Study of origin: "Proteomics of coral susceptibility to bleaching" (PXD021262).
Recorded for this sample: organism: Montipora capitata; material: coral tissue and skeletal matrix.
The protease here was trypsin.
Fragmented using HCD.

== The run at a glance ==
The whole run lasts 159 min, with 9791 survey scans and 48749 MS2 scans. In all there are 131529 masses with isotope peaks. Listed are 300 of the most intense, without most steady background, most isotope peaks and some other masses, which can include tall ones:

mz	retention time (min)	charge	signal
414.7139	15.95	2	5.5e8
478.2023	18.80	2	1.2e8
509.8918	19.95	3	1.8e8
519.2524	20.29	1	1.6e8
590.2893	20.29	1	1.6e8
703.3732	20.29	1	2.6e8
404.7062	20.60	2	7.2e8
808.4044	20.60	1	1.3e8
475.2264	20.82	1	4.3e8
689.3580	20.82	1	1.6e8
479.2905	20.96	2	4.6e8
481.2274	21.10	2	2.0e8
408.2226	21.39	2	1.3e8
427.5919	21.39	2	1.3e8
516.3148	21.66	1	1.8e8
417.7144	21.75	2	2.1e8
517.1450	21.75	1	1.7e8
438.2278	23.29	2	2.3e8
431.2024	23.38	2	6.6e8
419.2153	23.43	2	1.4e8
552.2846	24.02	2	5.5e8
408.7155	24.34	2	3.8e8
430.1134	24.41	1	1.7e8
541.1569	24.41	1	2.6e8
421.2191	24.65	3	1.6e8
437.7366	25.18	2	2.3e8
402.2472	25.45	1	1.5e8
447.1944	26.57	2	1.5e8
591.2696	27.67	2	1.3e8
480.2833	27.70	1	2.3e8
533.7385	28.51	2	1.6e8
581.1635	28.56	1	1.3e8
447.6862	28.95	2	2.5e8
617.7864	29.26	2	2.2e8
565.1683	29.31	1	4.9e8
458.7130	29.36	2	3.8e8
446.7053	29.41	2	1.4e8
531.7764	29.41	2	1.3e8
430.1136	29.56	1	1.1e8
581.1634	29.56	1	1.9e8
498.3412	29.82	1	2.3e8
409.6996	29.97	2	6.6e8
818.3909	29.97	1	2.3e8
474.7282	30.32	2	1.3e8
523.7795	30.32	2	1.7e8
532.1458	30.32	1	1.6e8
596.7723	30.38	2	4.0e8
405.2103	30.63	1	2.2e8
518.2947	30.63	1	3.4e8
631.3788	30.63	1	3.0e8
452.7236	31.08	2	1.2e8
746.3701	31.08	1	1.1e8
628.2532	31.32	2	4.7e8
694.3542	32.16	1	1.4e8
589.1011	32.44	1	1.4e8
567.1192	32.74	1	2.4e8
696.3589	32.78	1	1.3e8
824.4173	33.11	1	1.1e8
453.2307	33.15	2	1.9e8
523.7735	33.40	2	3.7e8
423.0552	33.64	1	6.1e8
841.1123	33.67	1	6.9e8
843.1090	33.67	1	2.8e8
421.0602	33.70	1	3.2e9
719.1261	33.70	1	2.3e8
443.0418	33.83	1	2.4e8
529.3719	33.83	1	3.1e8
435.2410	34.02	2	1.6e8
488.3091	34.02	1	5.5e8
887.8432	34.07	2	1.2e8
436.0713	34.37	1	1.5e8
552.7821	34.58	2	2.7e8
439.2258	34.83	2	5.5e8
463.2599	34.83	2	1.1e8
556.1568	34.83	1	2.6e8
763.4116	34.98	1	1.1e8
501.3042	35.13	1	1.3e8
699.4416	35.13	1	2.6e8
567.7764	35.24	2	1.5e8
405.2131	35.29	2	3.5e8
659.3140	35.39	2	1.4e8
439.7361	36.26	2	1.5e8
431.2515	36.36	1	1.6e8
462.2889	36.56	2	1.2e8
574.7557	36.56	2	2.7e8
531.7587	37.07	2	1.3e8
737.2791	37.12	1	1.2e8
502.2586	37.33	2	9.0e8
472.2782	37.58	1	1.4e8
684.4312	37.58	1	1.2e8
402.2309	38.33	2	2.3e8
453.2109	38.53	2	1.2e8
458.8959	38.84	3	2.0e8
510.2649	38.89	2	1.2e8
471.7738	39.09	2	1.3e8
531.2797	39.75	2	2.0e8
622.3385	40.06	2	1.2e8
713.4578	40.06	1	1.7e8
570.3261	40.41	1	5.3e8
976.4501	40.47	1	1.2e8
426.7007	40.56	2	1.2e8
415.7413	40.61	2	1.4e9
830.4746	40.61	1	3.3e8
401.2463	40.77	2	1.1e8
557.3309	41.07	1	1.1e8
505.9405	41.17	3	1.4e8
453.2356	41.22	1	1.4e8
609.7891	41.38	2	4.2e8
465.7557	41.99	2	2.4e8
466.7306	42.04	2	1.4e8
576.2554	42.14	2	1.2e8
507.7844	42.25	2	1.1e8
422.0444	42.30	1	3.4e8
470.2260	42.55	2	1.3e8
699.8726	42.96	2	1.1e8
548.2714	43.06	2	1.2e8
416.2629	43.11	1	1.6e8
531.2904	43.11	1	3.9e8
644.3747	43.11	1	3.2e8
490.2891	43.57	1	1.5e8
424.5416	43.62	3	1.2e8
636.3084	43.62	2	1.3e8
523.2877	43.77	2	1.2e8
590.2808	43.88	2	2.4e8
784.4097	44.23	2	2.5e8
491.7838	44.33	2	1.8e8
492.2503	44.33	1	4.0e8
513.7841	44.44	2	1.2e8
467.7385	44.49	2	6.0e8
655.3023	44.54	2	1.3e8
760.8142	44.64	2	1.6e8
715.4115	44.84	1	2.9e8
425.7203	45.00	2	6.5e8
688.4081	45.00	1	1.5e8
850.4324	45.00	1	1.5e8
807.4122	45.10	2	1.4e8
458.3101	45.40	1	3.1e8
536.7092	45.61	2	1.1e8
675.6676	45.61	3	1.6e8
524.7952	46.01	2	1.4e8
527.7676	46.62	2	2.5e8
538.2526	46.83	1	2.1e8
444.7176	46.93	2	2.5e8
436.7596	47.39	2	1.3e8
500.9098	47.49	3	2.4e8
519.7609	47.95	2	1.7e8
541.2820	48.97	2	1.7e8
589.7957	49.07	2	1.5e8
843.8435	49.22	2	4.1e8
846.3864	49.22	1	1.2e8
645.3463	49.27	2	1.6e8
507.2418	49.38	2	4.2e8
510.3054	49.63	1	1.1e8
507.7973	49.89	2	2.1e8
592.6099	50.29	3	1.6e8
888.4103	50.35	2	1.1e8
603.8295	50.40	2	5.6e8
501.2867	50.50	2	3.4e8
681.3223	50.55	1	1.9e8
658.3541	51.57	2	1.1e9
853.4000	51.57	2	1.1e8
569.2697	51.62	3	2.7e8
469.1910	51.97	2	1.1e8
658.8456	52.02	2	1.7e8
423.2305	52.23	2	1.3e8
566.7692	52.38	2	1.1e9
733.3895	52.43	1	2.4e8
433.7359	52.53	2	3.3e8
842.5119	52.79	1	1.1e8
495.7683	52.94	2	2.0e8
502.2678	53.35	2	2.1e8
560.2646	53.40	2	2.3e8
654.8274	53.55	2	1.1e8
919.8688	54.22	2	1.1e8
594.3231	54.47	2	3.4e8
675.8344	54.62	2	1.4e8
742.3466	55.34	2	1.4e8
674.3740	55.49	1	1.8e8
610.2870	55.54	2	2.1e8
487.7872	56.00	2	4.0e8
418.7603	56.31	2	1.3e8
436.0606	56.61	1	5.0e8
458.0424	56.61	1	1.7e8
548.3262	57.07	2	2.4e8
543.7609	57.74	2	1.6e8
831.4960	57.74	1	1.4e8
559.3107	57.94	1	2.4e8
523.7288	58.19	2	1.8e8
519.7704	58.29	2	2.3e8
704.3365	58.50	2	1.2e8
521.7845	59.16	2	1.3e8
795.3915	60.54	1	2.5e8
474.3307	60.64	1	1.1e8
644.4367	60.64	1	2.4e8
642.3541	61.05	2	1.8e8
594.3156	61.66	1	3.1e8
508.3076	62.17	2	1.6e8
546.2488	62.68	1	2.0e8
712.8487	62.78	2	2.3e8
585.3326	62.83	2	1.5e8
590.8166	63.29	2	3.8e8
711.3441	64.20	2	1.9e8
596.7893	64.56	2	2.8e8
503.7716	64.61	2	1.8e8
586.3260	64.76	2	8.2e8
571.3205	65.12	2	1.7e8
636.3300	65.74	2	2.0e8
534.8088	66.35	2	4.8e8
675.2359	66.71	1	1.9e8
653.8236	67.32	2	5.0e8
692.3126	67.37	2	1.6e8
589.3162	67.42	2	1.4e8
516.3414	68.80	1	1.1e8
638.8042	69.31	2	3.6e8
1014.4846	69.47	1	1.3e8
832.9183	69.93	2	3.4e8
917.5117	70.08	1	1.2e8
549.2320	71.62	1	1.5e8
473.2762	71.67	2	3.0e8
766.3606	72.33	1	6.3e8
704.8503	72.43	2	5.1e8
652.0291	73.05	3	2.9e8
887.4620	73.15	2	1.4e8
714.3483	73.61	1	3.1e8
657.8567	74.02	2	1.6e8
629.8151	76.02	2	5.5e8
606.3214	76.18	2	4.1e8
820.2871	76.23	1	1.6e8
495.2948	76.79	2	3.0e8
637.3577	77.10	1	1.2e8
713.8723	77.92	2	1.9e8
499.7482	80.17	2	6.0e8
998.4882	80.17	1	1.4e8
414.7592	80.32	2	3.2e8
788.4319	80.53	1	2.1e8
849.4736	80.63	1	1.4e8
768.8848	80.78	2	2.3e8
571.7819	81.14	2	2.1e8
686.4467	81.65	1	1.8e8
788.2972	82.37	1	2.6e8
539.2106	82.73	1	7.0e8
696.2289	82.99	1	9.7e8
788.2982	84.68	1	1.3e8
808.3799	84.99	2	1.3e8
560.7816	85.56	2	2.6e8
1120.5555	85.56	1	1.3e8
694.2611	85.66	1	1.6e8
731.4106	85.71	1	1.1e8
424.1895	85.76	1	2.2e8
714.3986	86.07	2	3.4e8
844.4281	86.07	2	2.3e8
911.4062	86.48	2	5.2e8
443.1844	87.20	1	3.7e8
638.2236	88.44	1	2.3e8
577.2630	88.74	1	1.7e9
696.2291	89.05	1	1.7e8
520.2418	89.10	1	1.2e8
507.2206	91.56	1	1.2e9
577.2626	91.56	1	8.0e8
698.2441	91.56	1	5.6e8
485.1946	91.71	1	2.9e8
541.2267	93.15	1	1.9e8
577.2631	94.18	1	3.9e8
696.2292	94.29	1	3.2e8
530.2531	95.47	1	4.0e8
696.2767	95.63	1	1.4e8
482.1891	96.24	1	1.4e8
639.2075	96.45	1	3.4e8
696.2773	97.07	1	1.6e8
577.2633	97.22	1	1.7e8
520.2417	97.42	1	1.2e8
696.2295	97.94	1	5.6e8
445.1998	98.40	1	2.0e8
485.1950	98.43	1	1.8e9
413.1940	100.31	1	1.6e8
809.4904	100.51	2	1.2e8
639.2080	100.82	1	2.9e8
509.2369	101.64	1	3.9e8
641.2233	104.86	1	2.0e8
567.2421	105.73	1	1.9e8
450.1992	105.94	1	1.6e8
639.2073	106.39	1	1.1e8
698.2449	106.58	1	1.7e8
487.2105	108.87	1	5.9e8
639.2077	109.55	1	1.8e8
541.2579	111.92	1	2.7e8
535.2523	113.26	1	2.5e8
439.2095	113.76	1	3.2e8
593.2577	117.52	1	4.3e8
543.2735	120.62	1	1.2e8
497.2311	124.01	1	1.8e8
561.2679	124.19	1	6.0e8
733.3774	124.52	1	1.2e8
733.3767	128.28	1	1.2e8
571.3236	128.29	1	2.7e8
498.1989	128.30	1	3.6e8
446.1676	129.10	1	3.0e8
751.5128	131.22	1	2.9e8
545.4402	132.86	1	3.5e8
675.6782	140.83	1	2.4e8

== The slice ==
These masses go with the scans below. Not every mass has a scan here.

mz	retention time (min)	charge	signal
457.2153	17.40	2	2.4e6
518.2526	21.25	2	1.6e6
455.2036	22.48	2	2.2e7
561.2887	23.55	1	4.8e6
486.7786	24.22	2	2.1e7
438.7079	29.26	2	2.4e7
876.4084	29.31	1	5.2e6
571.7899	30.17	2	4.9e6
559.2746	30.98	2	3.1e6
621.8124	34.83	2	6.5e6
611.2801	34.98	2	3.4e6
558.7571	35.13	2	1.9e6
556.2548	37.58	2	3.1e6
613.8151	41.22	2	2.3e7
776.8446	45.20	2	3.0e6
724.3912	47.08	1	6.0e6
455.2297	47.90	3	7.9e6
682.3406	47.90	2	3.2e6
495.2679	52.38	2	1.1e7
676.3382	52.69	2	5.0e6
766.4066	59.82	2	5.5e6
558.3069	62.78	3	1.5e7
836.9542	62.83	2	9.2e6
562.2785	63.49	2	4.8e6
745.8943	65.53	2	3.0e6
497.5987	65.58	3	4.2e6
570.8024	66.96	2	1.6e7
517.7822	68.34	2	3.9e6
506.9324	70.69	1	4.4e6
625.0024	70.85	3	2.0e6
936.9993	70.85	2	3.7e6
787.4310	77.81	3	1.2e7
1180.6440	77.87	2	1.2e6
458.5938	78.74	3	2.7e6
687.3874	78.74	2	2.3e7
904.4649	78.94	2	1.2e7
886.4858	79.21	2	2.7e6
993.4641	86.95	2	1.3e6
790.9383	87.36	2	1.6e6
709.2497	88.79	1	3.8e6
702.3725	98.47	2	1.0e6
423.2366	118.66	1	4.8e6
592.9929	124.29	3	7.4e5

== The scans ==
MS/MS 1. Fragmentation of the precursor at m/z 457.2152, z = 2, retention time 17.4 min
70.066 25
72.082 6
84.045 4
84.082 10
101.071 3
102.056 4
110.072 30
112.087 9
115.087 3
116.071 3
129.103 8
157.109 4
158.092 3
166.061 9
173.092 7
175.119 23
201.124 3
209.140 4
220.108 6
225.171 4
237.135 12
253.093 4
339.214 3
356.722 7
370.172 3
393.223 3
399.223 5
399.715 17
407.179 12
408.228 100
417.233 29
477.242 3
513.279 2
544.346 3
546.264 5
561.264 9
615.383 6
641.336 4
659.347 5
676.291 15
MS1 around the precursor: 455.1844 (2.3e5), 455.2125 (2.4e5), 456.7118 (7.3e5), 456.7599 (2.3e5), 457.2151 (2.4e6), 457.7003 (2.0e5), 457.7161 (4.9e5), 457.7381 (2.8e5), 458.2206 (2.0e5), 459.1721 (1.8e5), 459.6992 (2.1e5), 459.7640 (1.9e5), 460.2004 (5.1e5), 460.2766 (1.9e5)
Matched peaks: imm. H (110.072), imm. P (70.066), y1 (175.119), y6 (676.291), y7²⁺ (407.179), b2 (237.135), y5 (561.264), imm. R-NH3 (112.087), imm. V (72.082), a2 (209.140), y1-H2O (157.109), y1-NH3 (158.092), y3-NH3 (370.172)
ID: VHDSSPDR as its M+1 isotope
Conf.: 0.98
Also possible: -

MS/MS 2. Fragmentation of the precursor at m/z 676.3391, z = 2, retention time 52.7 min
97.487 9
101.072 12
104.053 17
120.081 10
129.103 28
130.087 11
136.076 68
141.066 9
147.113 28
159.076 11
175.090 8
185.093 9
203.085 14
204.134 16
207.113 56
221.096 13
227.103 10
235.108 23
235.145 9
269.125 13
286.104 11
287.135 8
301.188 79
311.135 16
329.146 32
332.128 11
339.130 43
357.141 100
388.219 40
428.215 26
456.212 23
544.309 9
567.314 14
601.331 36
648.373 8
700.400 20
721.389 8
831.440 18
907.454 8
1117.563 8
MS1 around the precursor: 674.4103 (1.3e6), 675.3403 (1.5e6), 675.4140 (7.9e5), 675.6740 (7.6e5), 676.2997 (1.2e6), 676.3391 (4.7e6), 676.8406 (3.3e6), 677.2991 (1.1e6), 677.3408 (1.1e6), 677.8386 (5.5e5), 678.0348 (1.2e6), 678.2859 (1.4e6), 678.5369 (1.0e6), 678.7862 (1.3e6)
Matched peaks: y3 (301.188), imm. Y (136.076), a2 (207.113), y4 (388.219), y7 (601.331), y1-H2O (129.103), y1 (147.113), b2 (235.108), y8 (700.400), y9 (831.440), imm. M (104.053), y2 (204.134), int. GTQ-H2O (269.125), imm. Q (101.072), int. GT (159.076), y1-NH3 (130.087), y6 (544.309), int. GT-H2O (141.066), int. SP (185.093), int. GTQ (287.135), y12 (1117.563)
ID: AYGTQMVGGVSPGK
Conf.: 0.99
Also possible: -

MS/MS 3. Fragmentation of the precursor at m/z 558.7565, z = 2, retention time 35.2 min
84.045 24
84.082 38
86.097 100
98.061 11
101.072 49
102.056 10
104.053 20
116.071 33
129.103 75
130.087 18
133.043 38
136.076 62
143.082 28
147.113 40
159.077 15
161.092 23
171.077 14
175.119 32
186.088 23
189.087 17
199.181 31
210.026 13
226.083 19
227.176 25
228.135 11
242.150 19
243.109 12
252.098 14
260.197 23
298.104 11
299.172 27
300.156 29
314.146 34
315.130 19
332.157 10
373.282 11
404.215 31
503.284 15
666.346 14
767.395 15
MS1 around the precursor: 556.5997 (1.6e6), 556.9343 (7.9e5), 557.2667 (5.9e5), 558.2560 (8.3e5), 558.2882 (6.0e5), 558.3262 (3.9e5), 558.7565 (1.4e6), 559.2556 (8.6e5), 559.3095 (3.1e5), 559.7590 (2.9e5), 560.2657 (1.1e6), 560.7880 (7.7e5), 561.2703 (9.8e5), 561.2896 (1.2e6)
Matched peaks: y1-H2O (129.103), imm. Y (136.076), y1 (147.113), imm. K-NH3 (84.082), imm. C(cam) (133.043), y4 (404.215), imm. E-H2O (84.045), a2 (161.092), y1-NH3 (130.087), b2 (189.087), y5 (503.284), y7 (767.395), y6 (666.346), b2-H2O (171.077), int. VGA (228.135), imm. E (102.056)
ID: STC[+57.0215]TYVGAEK as its M+1 isotope
Conf.: 0.99
Also possible: -

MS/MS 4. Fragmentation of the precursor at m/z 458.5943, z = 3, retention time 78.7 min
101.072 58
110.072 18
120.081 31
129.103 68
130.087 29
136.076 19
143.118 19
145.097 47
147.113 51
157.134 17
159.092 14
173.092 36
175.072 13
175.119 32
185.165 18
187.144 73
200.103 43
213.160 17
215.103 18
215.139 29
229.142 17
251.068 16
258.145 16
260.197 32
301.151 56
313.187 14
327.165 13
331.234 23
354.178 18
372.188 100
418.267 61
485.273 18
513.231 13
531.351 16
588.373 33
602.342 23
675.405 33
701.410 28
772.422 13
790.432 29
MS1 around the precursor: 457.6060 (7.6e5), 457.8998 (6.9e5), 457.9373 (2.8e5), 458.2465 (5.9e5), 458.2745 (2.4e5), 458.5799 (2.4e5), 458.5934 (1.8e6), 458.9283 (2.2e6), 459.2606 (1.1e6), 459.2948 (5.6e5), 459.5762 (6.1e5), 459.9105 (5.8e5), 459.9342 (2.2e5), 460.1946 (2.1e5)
Matched peaks: b4 (372.188), y1-H2O (129.103), y4 (418.267), imm. Q (101.072), b3 (301.151), y1 (147.113), a2 (145.097), int. AQ (200.103), b2 (173.092), y6 (588.373), y7 (675.405), y2 (260.197), y8 (790.432), y1-NH3 (130.087), y3 (331.234), b4-H2O (354.178), int. VD (215.103), int. IV-CO (185.165), b5 (485.273), int. IV (213.160), int. SGL (258.145), y5 (531.351), int. QAI (313.187), y8-H2O (772.422)
ID: TAQAIVDSGLSALK
Conf.: 0.99
Also possible: -

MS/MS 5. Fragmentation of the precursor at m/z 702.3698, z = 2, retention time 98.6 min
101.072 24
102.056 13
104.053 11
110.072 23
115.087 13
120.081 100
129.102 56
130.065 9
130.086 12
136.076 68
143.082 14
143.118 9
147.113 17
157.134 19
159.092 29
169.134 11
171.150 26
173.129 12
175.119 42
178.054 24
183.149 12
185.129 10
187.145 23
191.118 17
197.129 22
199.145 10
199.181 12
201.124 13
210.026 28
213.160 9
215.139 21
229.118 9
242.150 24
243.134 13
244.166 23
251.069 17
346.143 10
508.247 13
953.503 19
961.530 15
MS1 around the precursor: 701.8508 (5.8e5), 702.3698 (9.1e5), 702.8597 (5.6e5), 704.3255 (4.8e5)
Matched peaks: y1-H2O (129.102), b3 (242.150), y2 (244.166), y1 (147.113), b2 (143.082), imm. E (102.056), a2 (115.087), y1-NH3 (130.086), imm. M (104.053)
ID: AAVVDMVLETMPK
Conf.: 0.45
Also possible: anything else (0.55)

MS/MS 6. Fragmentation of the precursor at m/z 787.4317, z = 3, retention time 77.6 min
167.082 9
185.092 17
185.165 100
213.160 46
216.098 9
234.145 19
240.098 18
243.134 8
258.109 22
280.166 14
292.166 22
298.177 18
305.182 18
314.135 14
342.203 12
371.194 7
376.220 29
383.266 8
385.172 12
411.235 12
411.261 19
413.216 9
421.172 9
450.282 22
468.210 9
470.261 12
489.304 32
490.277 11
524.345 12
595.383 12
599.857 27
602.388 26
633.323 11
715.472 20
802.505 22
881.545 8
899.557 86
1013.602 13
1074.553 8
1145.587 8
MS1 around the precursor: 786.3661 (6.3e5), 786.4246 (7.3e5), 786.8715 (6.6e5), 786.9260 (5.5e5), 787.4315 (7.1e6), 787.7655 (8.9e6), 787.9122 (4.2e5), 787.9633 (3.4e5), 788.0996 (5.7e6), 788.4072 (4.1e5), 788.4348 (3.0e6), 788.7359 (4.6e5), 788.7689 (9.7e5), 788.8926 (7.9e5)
Matched peaks: a2 (185.165), y9 (899.557), b2 (213.160), y5 (489.304), y4 (376.220), y6 (602.388), int. EQ (258.109), int. YK (292.166), y8 (802.505), y9²⁺ (450.282), y7 (715.472), y2 (234.145), int. PSLL (411.261), int. EQ-H2O (240.098), y3 (305.182), int. PSL (298.177), int. PS (185.092), int. PSL-H2O (280.166), int. PTD (314.135), y10 (1013.602), int. PSLLL (524.345), int. PTDA (385.172), int. PSLLLA (595.383), b4 (470.261), b3 (342.203), b5 (633.323), int. TN (216.098), int. PS-H2O (167.082), int. EQY (421.172), int. IE (243.134), y9-H2O (881.545), b10 (1145.587), b9 (1074.553), int. IEQ (371.194)
ID: VIEQYKPTDATTNPSLLLAASK
Conf.: 0.99
Also possible: -

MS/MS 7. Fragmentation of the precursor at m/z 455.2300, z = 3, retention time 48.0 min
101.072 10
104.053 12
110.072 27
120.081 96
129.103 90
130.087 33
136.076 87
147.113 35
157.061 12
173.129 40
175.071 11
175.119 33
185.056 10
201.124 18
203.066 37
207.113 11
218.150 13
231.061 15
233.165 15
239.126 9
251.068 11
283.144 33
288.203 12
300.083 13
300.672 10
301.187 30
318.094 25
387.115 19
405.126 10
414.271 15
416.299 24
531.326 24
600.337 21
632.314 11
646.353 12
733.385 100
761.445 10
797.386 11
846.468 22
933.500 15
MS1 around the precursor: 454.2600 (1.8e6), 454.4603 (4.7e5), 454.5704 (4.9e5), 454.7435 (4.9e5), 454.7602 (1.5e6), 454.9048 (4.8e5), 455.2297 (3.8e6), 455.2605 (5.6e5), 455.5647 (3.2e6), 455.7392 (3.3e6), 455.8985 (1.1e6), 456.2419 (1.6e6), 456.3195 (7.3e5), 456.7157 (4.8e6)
Matched peaks: y6 (733.385), a2 (173.129), y1 (175.119), int. SDD (318.094), y4 (531.326), y3 (416.299), y7 (846.468), b2 (201.124), y8 (933.500), int. SDD-H2O (300.083), y2 (288.203), y5 (646.353), int. SDDS (405.126)
ID: LSDDSISDDKIR
Conf.: 0.99
Also possible: -

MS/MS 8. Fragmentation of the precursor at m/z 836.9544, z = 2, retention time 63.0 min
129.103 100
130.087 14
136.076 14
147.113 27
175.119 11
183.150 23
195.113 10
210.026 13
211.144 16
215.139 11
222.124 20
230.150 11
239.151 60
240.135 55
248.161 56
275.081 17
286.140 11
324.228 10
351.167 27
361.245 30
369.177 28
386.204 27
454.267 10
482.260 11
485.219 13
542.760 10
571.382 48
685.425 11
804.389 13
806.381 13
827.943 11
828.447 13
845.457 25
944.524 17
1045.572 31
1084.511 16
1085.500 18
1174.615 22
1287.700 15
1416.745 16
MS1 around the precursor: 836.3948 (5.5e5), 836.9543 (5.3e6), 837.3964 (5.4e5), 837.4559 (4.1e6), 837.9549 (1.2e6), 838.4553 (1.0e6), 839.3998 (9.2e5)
Matched peaks: y1-H2O (129.103), b2-H2O (239.151), y2 (248.161), b2-NH3 (240.135), y5 (571.382), y9 (1045.572), y3 (361.245), b3-NH3 (369.177), b3 (386.204), y1 (147.113), y7 (845.457), int. PI-CO (183.150), y10 (1174.615), b9-NH3 (1085.500), int. C[+57.0215]N (275.081), int. PI (211.144), y12 (1416.745), b9-H2O (1084.511), y11 (1287.700), y1-NH3 (130.087), int. IC[+57.0215]NP (485.219), b7 (828.447), y2-H2O (230.150), precursor-H2O²⁺ (827.943), b4-NH3 (482.260), y6 (685.425), int. IT (215.139), b9-H2O²⁺ (542.760), int. PII (324.228)
ID: QKELESIC[+57.0215]NPIITK
Conf.: 0.99
Also possible: -

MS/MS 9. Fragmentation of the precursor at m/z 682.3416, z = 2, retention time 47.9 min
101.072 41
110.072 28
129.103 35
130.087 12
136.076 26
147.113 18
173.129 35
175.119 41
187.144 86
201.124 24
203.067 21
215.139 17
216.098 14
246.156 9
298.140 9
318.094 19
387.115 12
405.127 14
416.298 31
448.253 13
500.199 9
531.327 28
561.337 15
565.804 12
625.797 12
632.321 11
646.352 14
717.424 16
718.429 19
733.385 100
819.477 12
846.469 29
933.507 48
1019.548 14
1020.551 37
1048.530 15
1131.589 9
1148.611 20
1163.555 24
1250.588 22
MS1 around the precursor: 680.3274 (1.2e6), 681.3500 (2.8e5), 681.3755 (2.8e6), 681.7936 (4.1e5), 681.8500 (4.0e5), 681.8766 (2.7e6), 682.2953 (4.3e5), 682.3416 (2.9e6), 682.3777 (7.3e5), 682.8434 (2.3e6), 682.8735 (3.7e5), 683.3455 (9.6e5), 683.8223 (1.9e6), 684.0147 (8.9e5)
Same neutral mass as scan 7, in a different charge state and at about the same time. The peaks in common include scan 7's b2, y1, y3, y4, y5, y6, y7 and y8.
Matched peaks: y6 (733.385), y8 (933.507), y1 (175.119), a2 (173.129), y3 (416.298), y7 (846.469), y4 (531.327), y10 (1163.555), b2 (201.124), y11 (1250.588), int. SD (203.067), int. SDD (318.094), y9 (1048.530), int. SDDS (405.127), y5 (646.352), y11²⁺ (625.797), b5-H2O (500.199), b3-H2O (298.140)
ID: LSDDSISDDKIR
Conf.: 0.99
Also possible: -

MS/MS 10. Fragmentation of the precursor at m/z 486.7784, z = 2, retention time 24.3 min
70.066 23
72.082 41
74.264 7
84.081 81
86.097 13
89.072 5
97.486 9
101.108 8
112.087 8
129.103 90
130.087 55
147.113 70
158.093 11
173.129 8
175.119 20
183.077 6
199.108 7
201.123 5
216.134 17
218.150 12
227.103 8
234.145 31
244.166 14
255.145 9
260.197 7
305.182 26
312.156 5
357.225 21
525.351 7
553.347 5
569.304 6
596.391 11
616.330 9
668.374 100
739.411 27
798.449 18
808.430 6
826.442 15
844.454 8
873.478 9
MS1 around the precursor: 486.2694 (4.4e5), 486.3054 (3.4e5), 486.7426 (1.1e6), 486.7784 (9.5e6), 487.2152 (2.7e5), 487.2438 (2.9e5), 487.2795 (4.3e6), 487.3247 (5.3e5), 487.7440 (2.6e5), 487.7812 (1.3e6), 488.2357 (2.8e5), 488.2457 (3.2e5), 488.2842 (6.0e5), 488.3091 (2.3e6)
Matched peaks: b6 (668.374), y1-H2O (129.103), imm. K-NH3 (84.081), y1 (147.113), y1-NH3 (130.087), imm. V (72.082), y2 (234.145), b7 (739.411), y3 (305.182), imm. P (70.066), b3 (357.225), a8 (798.449), y2-H2O (216.134), b8 (826.442), y6 (616.330), y8 (873.478), imm. R-NH3 (112.087), imm. K (101.108), a2 (173.129), a5 (525.351), b8-H2O (808.430), int. PVD (312.156), b5 (553.347), b2 (201.123)
ID: VTRPVDASK
Conf.: 0.99
Also possible: -

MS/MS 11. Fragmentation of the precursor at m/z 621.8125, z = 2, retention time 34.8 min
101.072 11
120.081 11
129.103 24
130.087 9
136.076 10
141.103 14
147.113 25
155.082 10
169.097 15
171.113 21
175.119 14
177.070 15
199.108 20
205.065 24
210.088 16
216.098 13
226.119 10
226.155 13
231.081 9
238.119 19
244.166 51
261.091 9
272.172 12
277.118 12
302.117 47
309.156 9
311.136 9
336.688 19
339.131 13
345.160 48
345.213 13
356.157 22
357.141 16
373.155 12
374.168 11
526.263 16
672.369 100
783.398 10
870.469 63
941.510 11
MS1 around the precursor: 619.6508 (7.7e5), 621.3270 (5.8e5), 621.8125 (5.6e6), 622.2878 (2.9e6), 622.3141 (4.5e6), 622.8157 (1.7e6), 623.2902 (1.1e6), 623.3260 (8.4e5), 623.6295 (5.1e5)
Matched peaks: y9 (870.469), a4 (345.160), b3 (302.117), y1 (147.113), y1-H2O (129.103), b2 (205.065), b3-CH4SO (238.119), a2 (177.070), b4 (373.155), y10 (941.510), int. GPA (226.119), y1-NH3 (130.087), b4-CH4SO (309.156)
ID: M[+15.9949]GPAPAPGTSNVK
Conf.: 0.90
Also possible: -

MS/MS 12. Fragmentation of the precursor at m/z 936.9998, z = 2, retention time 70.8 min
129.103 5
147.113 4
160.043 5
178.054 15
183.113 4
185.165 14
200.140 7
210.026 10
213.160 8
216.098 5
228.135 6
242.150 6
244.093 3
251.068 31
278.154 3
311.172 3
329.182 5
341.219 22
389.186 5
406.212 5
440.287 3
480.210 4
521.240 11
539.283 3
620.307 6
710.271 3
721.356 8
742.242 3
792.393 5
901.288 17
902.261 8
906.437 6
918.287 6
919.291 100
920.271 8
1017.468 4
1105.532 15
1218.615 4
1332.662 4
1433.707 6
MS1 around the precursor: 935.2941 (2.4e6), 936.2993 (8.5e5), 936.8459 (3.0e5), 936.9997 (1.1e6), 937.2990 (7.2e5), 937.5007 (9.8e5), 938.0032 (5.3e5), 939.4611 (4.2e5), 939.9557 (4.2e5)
Matched peaks: b3 (341.219), y10 (1105.532), a2 (185.165), y4 (521.240), b2 (213.160), y6 (721.356), y13 (1433.707), y8 (906.437), y5 (620.307), y1-H2O (129.103), y7 (792.393), int. QVT (329.182), y3-NH3 (389.186), y3 (406.212), y12 (1332.662), y1 (147.113), y11 (1218.615), y9-NH3 (1017.468), b4 (440.287), y2 (278.154), int. QVT-H2O (311.172)
ID: VIQVTNIAQNATVDQMK
Conf.: 0.99
Also possible: -

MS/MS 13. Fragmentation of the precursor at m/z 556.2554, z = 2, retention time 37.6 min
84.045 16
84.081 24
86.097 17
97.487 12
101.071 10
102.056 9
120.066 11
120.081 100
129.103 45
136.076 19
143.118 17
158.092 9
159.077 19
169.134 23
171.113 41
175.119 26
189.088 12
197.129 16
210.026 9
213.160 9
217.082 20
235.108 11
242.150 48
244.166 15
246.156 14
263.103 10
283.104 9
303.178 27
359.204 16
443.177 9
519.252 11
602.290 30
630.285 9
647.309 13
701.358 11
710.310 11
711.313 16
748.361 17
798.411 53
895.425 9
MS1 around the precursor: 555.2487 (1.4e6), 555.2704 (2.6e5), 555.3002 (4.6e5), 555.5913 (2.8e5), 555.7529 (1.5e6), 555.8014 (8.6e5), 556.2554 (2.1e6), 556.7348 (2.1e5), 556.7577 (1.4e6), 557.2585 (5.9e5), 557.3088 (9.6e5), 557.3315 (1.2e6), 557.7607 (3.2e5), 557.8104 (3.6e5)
Matched peaks: imm. F (120.081), y3 (303.178), y1 (175.119), b2 (217.082), y7 (748.361), imm. Q-NH3 (84.045), y2 (246.156), y6 (647.309), a2 (189.088), y5 (519.252), imm. Q (101.071), y8 (895.425), y6-NH3 (630.285), y1-NH3 (158.092)
ID: TDFTQTDGAR
Conf.: 0.99
Also possible: -

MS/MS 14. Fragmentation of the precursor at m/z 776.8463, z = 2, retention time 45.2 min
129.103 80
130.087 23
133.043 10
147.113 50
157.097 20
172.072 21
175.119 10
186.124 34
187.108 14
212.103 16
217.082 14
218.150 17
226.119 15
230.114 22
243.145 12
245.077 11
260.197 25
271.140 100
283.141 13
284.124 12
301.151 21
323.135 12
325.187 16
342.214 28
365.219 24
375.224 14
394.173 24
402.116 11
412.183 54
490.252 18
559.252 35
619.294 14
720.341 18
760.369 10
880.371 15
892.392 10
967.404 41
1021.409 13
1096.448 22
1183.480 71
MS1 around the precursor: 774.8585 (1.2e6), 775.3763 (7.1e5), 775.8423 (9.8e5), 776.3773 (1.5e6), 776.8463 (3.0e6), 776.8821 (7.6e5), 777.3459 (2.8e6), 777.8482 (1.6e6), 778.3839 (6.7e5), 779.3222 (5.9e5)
Matched peaks: b3 (271.140), a2 (129.103), y10 (1183.480), y1 (147.113), y8 (967.404), y2 (260.197), y1-NH3 (130.087), y9 (1096.448), int. NVS (301.151), int. GN (172.072), b2 (157.097), y4 (490.252), y6 (720.341), y7 (880.371), y3 (375.224), int. VS (187.108), int. SE (217.082), y5 (619.294), int. NVS-H2O (283.141), a3 (243.145), int. ED (245.077), imm. C(cam) (133.043)
ID: VGNVSESC[+57.0215]TEDDLK
Conf.: 0.99
Also possible: -

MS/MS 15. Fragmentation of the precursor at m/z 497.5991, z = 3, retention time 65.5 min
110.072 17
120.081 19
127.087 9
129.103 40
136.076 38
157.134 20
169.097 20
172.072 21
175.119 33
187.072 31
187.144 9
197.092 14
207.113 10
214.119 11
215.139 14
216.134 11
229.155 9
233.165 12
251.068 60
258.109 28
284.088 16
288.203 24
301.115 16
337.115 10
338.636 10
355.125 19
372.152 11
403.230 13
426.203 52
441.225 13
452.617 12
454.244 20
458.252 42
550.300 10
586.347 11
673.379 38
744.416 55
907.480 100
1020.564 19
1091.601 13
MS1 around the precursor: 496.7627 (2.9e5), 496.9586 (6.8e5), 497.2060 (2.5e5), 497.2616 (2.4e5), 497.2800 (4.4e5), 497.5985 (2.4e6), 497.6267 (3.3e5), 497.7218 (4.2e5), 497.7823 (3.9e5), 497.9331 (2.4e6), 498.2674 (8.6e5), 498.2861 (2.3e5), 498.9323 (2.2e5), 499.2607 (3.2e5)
Matched peaks: y7 (907.480), y6 (744.416), y3 (458.252), imm. Y (136.076), y5 (673.379), y1 (175.119), int. GE (187.072), int. GEA (258.109), int. NG (172.072), y7²⁺ (454.244), y8 (1020.564), int. NGE (301.115), b2-NH3 (197.092), y9 (1091.601), y3-NH3 (441.225), b2 (214.119), int. SK (216.134), int. NGEA (372.152), y4 (586.347)
ID: VNGEAIYASKPWR
Conf.: 0.99
Also possible: -

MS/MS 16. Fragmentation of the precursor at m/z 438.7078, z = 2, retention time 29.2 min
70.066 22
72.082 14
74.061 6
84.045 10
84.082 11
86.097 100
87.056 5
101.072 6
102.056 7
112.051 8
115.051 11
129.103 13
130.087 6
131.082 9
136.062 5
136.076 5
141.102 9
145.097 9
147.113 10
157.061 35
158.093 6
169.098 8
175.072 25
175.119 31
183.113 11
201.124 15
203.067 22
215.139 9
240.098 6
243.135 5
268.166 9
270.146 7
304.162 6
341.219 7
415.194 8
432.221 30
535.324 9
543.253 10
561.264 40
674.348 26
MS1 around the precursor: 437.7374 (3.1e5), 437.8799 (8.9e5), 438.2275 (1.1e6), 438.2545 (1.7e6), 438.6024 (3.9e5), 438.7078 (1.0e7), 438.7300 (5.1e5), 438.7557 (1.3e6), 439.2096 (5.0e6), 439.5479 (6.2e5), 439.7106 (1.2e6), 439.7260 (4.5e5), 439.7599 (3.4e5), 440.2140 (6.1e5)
Matched peaks: imm. L/I (86.097), y4 (561.264), y1 (175.119), y3 (432.221), y5 (674.348), a2 (175.072), b2 (203.067), imm. E-H2O (84.045), y4-H2O (543.253), int. LE-CO (215.139), y3-NH3 (415.194), imm. E (102.056), imm. Q (101.072), y1-NH3 (158.093), y2 (304.162), int. LE (243.135)
ID: SDLEQER
Conf.: 0.99
Also possible: -

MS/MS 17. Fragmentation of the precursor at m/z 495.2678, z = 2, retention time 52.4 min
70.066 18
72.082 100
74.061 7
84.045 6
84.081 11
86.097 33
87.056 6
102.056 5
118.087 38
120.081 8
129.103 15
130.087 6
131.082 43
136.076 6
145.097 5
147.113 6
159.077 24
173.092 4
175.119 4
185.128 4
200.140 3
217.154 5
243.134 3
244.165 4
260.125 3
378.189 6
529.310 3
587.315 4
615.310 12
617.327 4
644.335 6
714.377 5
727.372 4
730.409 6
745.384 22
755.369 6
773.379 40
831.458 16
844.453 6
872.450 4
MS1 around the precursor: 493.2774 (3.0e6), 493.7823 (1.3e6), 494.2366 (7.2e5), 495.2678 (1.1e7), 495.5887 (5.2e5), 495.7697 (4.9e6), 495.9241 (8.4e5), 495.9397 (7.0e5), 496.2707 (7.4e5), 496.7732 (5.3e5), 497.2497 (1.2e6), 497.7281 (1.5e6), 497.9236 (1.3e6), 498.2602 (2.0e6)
Matched peaks: imm. V (72.082), a2 (131.082), b7 (773.379), y1 (118.087), imm. L/I (86.097), b2 (159.077), a7 (745.384), y7 (831.458), imm. T (74.061), b7-H2O (755.369), b7-H2O²⁺ (378.189), b6 (644.335), y6 (730.409), a8 (844.453), imm. E-H2O (84.045), y2 (217.154), imm. E (102.056), int. AT-CO (145.097), y5 (617.327), b8 (872.450), int. AT (173.092), b5 (529.310), b3 (260.125)
ID: SATLRDEVV
Conf.: 0.99
Also possible: -

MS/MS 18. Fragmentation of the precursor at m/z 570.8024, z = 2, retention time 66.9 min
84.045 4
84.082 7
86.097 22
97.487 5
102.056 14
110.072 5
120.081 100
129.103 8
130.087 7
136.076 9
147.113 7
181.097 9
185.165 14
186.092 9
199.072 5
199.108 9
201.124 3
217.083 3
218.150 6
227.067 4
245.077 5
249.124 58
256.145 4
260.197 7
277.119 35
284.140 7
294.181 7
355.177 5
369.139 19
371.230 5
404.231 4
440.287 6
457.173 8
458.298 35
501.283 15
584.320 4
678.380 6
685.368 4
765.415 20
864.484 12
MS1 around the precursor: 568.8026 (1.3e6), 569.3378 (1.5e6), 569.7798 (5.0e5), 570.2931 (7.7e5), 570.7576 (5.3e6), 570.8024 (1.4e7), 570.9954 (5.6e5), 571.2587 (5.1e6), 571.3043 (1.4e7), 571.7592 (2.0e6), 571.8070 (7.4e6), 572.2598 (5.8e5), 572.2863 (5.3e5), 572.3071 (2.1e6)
Matched peaks: none made
ID: no peptide assigned

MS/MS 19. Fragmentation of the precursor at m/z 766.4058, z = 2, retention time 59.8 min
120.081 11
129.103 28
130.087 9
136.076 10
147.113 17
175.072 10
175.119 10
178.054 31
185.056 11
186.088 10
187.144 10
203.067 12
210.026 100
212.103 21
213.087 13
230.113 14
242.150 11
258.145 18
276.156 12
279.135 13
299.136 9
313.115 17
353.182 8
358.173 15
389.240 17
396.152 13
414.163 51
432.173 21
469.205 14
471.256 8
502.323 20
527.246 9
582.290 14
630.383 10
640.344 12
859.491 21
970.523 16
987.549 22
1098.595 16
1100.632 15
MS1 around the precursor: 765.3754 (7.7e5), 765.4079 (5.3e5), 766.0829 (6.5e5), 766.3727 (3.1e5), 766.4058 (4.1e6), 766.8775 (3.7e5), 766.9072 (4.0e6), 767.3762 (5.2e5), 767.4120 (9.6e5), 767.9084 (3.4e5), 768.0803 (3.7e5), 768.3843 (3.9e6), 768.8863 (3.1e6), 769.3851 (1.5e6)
Matched peaks: b4-H2O (414.163), y1-H2O (129.103), y8 (987.549), y7 (859.491), b4 (432.173), int. QT-H2O (212.103), y4 (502.323), y2-H2O (258.145), b3-H2O (313.115), y1 (147.113), y3 (389.240), y8-NH3 (970.523), y9 (1100.632), int. QTQ (358.173), int. QT (230.113), b2 (203.067), y2 (276.156), int. IQ (242.150), b2-H2O (185.056), a2 (175.072), y5 (630.383), y1-NH3 (130.087), b5-H2O (527.246), int. QTIQ (471.256)
ID: DSQTIQTQQLLEK
Conf.: 0.99
Also possible: -

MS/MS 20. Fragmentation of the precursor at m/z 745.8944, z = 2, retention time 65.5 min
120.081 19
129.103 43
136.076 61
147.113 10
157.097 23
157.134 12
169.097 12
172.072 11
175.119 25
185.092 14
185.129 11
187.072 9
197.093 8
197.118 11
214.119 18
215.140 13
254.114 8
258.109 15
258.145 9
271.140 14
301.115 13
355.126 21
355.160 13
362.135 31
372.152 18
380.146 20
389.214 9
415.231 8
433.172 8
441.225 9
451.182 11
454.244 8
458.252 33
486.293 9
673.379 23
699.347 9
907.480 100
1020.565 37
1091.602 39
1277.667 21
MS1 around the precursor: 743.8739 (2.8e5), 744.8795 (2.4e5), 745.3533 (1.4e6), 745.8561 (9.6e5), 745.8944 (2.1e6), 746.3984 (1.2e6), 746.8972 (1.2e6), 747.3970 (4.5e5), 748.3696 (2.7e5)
The same neutral mass as scan 15, at another charge and at about the same time. Recurring here: scan 15's b2, y1, y3, y5, y7, y7²⁺, y8 and y9.
Matched peaks: y7 (907.480), imm. Y (136.076), y9 (1091.602), y8 (1020.565), y3 (458.252), y1 (175.119), y5 (673.379), y11 (1277.667), int. NGEA (372.152), b2 (214.119), int. GEA (258.109), b3 (271.140), int. NGE (301.115), int. AI-CO (157.134), int. NG (172.072), int. AI (185.129), int. GE (187.072), y3-NH3 (441.225), b3-NH3 (254.114), b2-NH3 (197.093), y7²⁺ (454.244)
ID: VNGEAIYASKPWR
Conf.: 0.99
Also possible: -

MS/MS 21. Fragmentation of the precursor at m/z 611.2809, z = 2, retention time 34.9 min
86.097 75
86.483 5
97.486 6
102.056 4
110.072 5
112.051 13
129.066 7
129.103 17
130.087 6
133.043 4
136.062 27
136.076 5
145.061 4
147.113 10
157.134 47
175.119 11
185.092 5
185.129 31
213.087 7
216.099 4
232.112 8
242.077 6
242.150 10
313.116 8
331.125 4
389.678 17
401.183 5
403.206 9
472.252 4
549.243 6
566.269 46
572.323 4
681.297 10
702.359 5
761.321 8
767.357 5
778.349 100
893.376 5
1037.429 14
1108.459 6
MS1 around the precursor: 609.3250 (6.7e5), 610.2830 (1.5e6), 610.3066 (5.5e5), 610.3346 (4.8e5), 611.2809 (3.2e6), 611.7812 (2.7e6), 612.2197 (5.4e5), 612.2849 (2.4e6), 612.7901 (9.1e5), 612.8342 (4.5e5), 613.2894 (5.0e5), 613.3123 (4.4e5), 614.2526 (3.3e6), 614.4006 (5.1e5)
Matched peaks: y6 (778.349), imm. L/I (86.097), a2 (157.134), y4 (566.269), b2 (185.129), y6²⁺ (389.678), y9 (1037.429), y1 (175.119), y5 (681.297), b3 (242.150), y3 (403.206), y6-NH3 (761.321), int. AG (129.066), int. DP (213.087), y10 (1108.459), y4-NH3 (549.243), int. DP-CO (185.092), y7 (893.376), imm. Y (136.076), int. AGS (216.099), int. GS (145.061), int. AGSD (331.125)
ID: LAGSDPDYNNR
Conf.: 0.99
Also possible: -

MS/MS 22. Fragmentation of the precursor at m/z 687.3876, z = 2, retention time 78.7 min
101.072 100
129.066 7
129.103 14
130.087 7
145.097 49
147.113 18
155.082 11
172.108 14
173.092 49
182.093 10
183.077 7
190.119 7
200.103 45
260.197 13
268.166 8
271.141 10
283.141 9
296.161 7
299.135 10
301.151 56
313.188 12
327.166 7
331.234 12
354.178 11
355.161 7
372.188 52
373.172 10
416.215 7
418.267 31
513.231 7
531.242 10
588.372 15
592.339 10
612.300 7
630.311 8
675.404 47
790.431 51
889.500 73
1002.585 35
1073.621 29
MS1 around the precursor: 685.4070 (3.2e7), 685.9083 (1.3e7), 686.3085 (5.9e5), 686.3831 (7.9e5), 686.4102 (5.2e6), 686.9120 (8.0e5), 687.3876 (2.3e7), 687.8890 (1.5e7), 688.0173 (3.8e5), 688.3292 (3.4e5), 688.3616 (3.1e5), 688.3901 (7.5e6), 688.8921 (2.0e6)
Same neutral mass as scan 4, in a different charge state and at about the same time. The peaks in common include that scan's b4, y1, y2, y3, y4, y6, y7 and y8.
Matched peaks: imm. Q (101.072), y9 (889.500), b3 (301.151), b4 (372.188), y8 (790.431), b2 (173.092), a2 (145.097), y7 (675.404), int. AQ (200.103), y10 (1002.585), y4 (418.267), y11 (1073.621), y1 (147.113), y6 (588.372), y1-H2O (129.103), int. AQ-CO (172.108), y2 (260.197), y3 (331.234), int. QAI (313.188), b2-H2O (155.082), b4-H2O (354.178), y12-H2O²⁺ (592.339), int. AQA (271.141), int. DSGL (373.172), b3-H2O (283.141), b4-NH3 (355.161), y1-NH3 (130.087)
ID: TAQAIVDSGLSALK
Conf.: 0.99
Also possible: -

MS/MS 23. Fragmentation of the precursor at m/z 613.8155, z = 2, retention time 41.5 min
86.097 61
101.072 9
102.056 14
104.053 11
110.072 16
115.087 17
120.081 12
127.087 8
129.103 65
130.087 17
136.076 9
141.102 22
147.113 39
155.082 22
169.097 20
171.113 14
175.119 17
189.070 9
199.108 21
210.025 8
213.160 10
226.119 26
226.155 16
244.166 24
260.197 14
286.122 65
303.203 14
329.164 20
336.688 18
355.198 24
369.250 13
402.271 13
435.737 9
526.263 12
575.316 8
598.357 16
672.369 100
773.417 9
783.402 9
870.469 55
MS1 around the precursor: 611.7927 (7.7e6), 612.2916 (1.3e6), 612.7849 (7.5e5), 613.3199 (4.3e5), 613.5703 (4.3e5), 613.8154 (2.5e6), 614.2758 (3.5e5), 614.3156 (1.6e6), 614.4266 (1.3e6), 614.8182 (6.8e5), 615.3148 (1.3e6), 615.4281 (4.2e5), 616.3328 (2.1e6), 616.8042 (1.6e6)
Relative to scan 11, the neutral mass is about 15.99 Da lighter. The peaks in common include that scan's y1 and y9. Moved by the same mass: scan 11's b2 to 189.070, b3 to 286.122.
Matched peaks: y1-H2O (129.103), b3 (286.122), y9 (870.469), y1 (147.113), int. GPA (226.119), y1-NH3 (130.087), imm. M (104.053), y8 (773.417), b2 (189.070), y9²⁺ (435.737)
ID: MGPAPAPGTSNVK
Conf.: 0.90
Also possible: -

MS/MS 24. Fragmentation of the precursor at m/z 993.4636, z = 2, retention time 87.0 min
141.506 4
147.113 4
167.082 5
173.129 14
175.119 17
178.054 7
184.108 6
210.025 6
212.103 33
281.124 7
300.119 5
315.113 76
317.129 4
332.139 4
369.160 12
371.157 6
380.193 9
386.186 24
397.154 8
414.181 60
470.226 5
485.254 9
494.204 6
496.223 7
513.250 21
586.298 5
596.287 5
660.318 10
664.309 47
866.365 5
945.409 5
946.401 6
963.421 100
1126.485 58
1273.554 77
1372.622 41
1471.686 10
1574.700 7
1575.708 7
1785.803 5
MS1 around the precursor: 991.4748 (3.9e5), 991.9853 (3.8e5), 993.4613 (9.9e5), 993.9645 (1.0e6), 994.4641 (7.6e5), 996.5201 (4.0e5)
Matched peaks: y9 (963.421), y11 (1273.554), int. PNC (315.113), int. PNCV (414.181), y10 (1126.485), y6 (664.309), y12 (1372.622), int. PN (212.103), int. PNCVV (513.250), y1 (175.119), a2 (173.129), y13 (1471.686), int. PNCVVF (660.318), y14 M+1 (1575.708), y14 (1574.700), y9-NH3 (946.401), y4 (494.204), int. PSDA (371.157), int. PN-CO (184.108), b6-H2O (596.287), int. PSDAV (470.226), y9-H2O (945.409), y8 (866.365), int. PSD (300.119), y16 (1785.803), int. NCV (317.129)
ID: SIPNCVVFYPSDAVSCER
Conf.: 0.99
Also possible: -

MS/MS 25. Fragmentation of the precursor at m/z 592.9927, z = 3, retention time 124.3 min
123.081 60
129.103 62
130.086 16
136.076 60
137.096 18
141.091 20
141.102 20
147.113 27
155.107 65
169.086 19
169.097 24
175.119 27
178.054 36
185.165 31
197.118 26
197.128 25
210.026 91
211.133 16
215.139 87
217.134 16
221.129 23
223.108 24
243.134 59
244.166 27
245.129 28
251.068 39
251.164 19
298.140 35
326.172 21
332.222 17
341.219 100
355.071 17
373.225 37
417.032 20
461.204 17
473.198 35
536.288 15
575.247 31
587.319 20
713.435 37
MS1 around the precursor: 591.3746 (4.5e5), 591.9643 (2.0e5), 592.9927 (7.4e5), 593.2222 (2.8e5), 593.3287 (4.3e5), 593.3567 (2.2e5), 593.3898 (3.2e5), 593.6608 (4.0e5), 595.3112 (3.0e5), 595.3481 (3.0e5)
Matched peaks: y3 (341.219), y1-H2O (129.103), imm. Y (136.076), int. PFK (373.225), y6 (713.435), int. PAE (298.140), y2 (244.166), y1 (147.113), y10²⁺ (587.319), int. PAEY (461.204), y1-NH3 (130.086), int. YPFK (536.288)
ID: IDINFPAEYPFKPPK as its M+1 isotope
Conf.: 0.70
Also possible: anything else (0.30)

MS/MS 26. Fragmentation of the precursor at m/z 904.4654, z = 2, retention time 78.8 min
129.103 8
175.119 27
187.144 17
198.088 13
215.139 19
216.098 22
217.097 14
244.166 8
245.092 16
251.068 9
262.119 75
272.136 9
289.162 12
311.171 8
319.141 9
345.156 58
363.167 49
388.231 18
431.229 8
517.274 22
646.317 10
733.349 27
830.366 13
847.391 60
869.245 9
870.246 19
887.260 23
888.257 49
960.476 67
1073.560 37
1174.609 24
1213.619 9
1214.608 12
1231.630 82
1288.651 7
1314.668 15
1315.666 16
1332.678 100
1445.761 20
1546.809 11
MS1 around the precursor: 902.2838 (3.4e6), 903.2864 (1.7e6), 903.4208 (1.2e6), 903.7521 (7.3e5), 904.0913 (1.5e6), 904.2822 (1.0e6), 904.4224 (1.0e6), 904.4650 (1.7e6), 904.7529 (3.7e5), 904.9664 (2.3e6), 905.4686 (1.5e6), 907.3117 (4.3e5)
Matched peaks: none made
ID: unidentified

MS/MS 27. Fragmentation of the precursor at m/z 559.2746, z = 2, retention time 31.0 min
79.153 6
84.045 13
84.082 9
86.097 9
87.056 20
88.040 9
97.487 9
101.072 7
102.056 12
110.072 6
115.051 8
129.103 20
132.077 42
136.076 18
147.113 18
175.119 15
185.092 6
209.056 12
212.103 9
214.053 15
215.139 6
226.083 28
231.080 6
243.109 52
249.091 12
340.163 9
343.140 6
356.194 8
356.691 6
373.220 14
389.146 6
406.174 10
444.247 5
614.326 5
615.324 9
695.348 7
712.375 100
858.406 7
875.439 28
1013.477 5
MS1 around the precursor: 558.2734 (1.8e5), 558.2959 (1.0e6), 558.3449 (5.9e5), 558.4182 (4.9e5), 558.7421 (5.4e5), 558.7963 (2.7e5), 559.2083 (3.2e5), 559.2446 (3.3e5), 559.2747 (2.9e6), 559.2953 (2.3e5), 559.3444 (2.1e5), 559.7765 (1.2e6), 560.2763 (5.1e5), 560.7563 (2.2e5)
Matched peaks: y6 (712.375), b2 (243.109), b2-NH3 (226.083), y7 (875.439), a1 (87.056), imm. Y (136.076), y1 (175.119), y3 (373.220), imm. Q-NH3 (84.045), b3 (406.174), int. PN (212.103), int. PNQ (340.163), y5 (615.324), y3-NH3 (356.194), y7-NH3 (858.406), y6-NH3 (695.348), imm. Q (101.072), y6²⁺ (356.691), b3-NH3 (389.146)
ID: NQYPNQPTR
Conf.: 0.99
Also possible: -

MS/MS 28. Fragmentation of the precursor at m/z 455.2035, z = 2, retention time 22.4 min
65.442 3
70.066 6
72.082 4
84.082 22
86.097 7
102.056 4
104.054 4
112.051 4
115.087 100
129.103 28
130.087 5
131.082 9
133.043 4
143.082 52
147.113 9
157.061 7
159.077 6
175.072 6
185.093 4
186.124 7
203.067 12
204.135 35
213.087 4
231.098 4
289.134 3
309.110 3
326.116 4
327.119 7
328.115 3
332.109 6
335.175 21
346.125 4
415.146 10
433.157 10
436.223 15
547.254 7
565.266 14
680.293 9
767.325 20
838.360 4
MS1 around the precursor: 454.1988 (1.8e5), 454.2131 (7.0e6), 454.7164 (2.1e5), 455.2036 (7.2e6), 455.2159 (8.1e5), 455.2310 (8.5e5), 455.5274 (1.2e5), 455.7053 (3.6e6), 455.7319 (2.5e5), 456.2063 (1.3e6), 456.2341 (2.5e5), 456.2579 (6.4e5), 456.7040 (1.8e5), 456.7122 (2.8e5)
Matched peaks: none made
ID: unassigned

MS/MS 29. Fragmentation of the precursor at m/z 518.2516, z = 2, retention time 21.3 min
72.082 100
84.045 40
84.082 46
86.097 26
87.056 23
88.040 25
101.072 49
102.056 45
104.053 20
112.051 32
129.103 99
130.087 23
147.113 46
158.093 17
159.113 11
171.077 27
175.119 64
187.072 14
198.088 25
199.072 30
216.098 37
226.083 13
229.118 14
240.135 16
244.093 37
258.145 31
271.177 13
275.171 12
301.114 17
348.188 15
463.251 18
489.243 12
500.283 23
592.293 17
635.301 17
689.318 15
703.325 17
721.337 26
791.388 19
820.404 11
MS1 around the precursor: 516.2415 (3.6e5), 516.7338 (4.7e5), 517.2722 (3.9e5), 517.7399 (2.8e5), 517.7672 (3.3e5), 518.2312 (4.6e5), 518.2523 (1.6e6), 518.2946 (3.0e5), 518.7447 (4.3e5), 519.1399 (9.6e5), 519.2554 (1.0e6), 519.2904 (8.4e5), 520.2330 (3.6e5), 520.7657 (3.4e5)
Matched peaks: imm. V (72.082), y1-H2O (129.103), a1 (101.072), imm. K-NH3 (84.082), y1 (147.113), imm. E (102.056), imm. E-H2O (84.045), b2 (216.098), y2-NH3 (258.145), b2-NH3 (199.072), y6 (721.337), b2-H2O (198.088), y1-NH3 (130.087), y4 (463.251), y5 (592.293), y6-H2O (703.325), y2 (275.171), y7 (820.404)
ID: QSVEESTQK
Conf.: 0.99
Also possible: -

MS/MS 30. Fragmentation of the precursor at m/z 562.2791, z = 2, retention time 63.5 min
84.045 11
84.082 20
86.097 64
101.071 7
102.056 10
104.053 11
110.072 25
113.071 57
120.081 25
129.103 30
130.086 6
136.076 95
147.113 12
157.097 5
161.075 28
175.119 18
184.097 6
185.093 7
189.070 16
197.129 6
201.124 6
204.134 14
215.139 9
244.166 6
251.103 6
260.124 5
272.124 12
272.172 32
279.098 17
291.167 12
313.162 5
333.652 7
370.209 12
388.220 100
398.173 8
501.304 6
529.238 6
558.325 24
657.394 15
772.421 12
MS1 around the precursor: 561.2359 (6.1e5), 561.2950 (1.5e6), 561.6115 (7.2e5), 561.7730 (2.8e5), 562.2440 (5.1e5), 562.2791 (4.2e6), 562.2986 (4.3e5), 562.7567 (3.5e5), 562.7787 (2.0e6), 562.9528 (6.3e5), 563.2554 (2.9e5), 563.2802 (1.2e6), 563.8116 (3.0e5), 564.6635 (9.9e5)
Matched peaks: y4 (388.220), imm. Y (136.076), imm. L/I (86.097), y1-H2O (129.103), a2 (161.075), y6 (558.325), imm. K-NH3 (84.082), int. YD (279.098), b2 (189.070), y7 (657.394), y2 (204.134), int. DVG (272.124), y3 (291.167), y1 (147.113), y8 (772.421), y4-H2O (370.209), imm. M (104.053), int. PS (185.093), y1-NH3 (130.086), y5 (501.304), int. YD-CO (251.103), int. VG (157.097)
ID: GMYDVGLPSGK
Conf.: 0.99
Also possible: -

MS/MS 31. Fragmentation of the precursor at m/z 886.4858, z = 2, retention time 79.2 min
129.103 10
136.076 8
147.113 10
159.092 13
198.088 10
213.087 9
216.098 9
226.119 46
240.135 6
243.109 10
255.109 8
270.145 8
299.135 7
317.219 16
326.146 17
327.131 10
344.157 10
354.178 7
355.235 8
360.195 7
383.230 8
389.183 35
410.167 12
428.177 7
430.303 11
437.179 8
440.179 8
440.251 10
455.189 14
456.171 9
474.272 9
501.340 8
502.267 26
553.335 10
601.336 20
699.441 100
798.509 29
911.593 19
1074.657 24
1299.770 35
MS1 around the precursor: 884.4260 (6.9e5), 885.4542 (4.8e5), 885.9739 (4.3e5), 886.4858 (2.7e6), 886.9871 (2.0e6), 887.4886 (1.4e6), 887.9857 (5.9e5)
Matched peaks: y7 (699.441), int. PQ (226.119), y12 (1299.770), int. PQY (389.183), y8 (798.509), int. PQYI (502.267), y10 (1074.657), int. PQYIV (601.336), y9 (911.593), b4-H2O (326.146), y3 (317.219), b5-H2O (455.189), y4 (430.303), int. PTAIGI (553.335), b4 (344.157), int. PTAIG (440.251), b3 (243.109), int. NT-H2O (198.088), y1-H2O (129.103), y1 (147.113), b4-NH3 (327.131), int. NT (216.098), b5-NH3 (456.171), int. PTA (270.145), int. PTAI (383.230), imm. Y (136.076), y5 (501.340), int. AIGI (355.235)
ID: AGNTEPQYIVPTAIGIK
Conf.: 0.99
Also possible: -

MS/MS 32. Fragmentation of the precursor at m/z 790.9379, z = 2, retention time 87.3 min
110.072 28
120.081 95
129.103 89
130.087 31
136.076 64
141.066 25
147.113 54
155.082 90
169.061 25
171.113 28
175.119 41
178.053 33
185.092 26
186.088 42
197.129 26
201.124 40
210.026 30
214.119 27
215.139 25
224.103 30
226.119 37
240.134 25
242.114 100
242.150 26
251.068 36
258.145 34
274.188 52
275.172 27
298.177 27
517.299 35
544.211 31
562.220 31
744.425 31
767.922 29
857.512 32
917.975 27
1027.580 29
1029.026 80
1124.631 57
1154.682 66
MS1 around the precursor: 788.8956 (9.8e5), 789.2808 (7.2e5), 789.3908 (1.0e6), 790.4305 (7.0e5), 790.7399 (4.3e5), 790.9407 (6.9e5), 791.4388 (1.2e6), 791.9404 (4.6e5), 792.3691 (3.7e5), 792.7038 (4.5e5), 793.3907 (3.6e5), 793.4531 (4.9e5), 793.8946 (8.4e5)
Matched peaks: int. PGS (242.114), y1-H2O (129.103), y10 (1154.682), y1 (147.113), b2 (186.088), y4 (517.299), y2-NH3 (258.145), y7 (857.512), y6 (744.425), y1-NH3 (130.087), int. PGS-H2O (224.103), y2 (275.172), int. PSL (298.177), b2-NH3 (169.061)
ID: ANPGSPSLIQVLEQK
Conf.: 0.99
Also possible: -

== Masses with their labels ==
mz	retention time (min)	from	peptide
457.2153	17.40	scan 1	VHDSSPDR as its M+1 isotope
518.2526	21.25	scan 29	QSVEESTQK
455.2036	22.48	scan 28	unassigned
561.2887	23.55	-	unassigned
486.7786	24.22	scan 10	VTRPVDASK
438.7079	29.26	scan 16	SDLEQER
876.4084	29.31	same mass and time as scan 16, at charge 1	SDLEQER
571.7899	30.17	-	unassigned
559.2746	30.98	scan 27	NQYPNQPTR
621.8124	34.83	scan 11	M[+15.9949]GPAPAPGTSNVK
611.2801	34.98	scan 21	LAGSDPDYNNR
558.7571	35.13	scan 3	STC[+57.0215]TYVGAEK as its M+1 isotope
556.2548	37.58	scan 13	TDFTQTDGAR
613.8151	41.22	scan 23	MGPAPAPGTSNVK
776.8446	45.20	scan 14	VGNVSESC[+57.0215]TEDDLK
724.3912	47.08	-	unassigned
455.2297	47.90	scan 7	LSDDSISDDKIR
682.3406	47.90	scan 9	LSDDSISDDKIR
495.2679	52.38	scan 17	SATLRDEVV
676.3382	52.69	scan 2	AYGTQMVGGVSPGK
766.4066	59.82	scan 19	DSQTIQTQQLLEK
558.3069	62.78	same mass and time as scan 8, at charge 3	QKELESIC[+57.0215]NPIITK
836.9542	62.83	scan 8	QKELESIC[+57.0215]NPIITK
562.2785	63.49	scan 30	GMYDVGLPSGK
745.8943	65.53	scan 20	VNGEAIYASKPWR
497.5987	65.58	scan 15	VNGEAIYASKPWR
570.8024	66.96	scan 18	unassigned
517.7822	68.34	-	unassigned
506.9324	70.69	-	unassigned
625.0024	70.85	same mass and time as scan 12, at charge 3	VIQVTNIAQNATVDQMK
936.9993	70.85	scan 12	VIQVTNIAQNATVDQMK
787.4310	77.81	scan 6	VIEQYKPTDATTNPSLLLAASK
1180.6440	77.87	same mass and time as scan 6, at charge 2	VIEQYKPTDATTNPSLLLAASK
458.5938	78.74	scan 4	TAQAIVDSGLSALK
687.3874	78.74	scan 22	TAQAIVDSGLSALK
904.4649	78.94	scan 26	unassigned
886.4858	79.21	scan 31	AGNTEPQYIVPTAIGIK
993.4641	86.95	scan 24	SIPNCVVFYPSDAVSCER
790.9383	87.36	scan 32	ANPGSPSLIQVLEQK
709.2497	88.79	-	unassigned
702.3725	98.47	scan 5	AAVVDMVLETMPK (only a guess)
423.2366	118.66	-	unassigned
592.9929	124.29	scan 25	IDINFPAEYPFKPPK as its M+1 isotope (uncertain)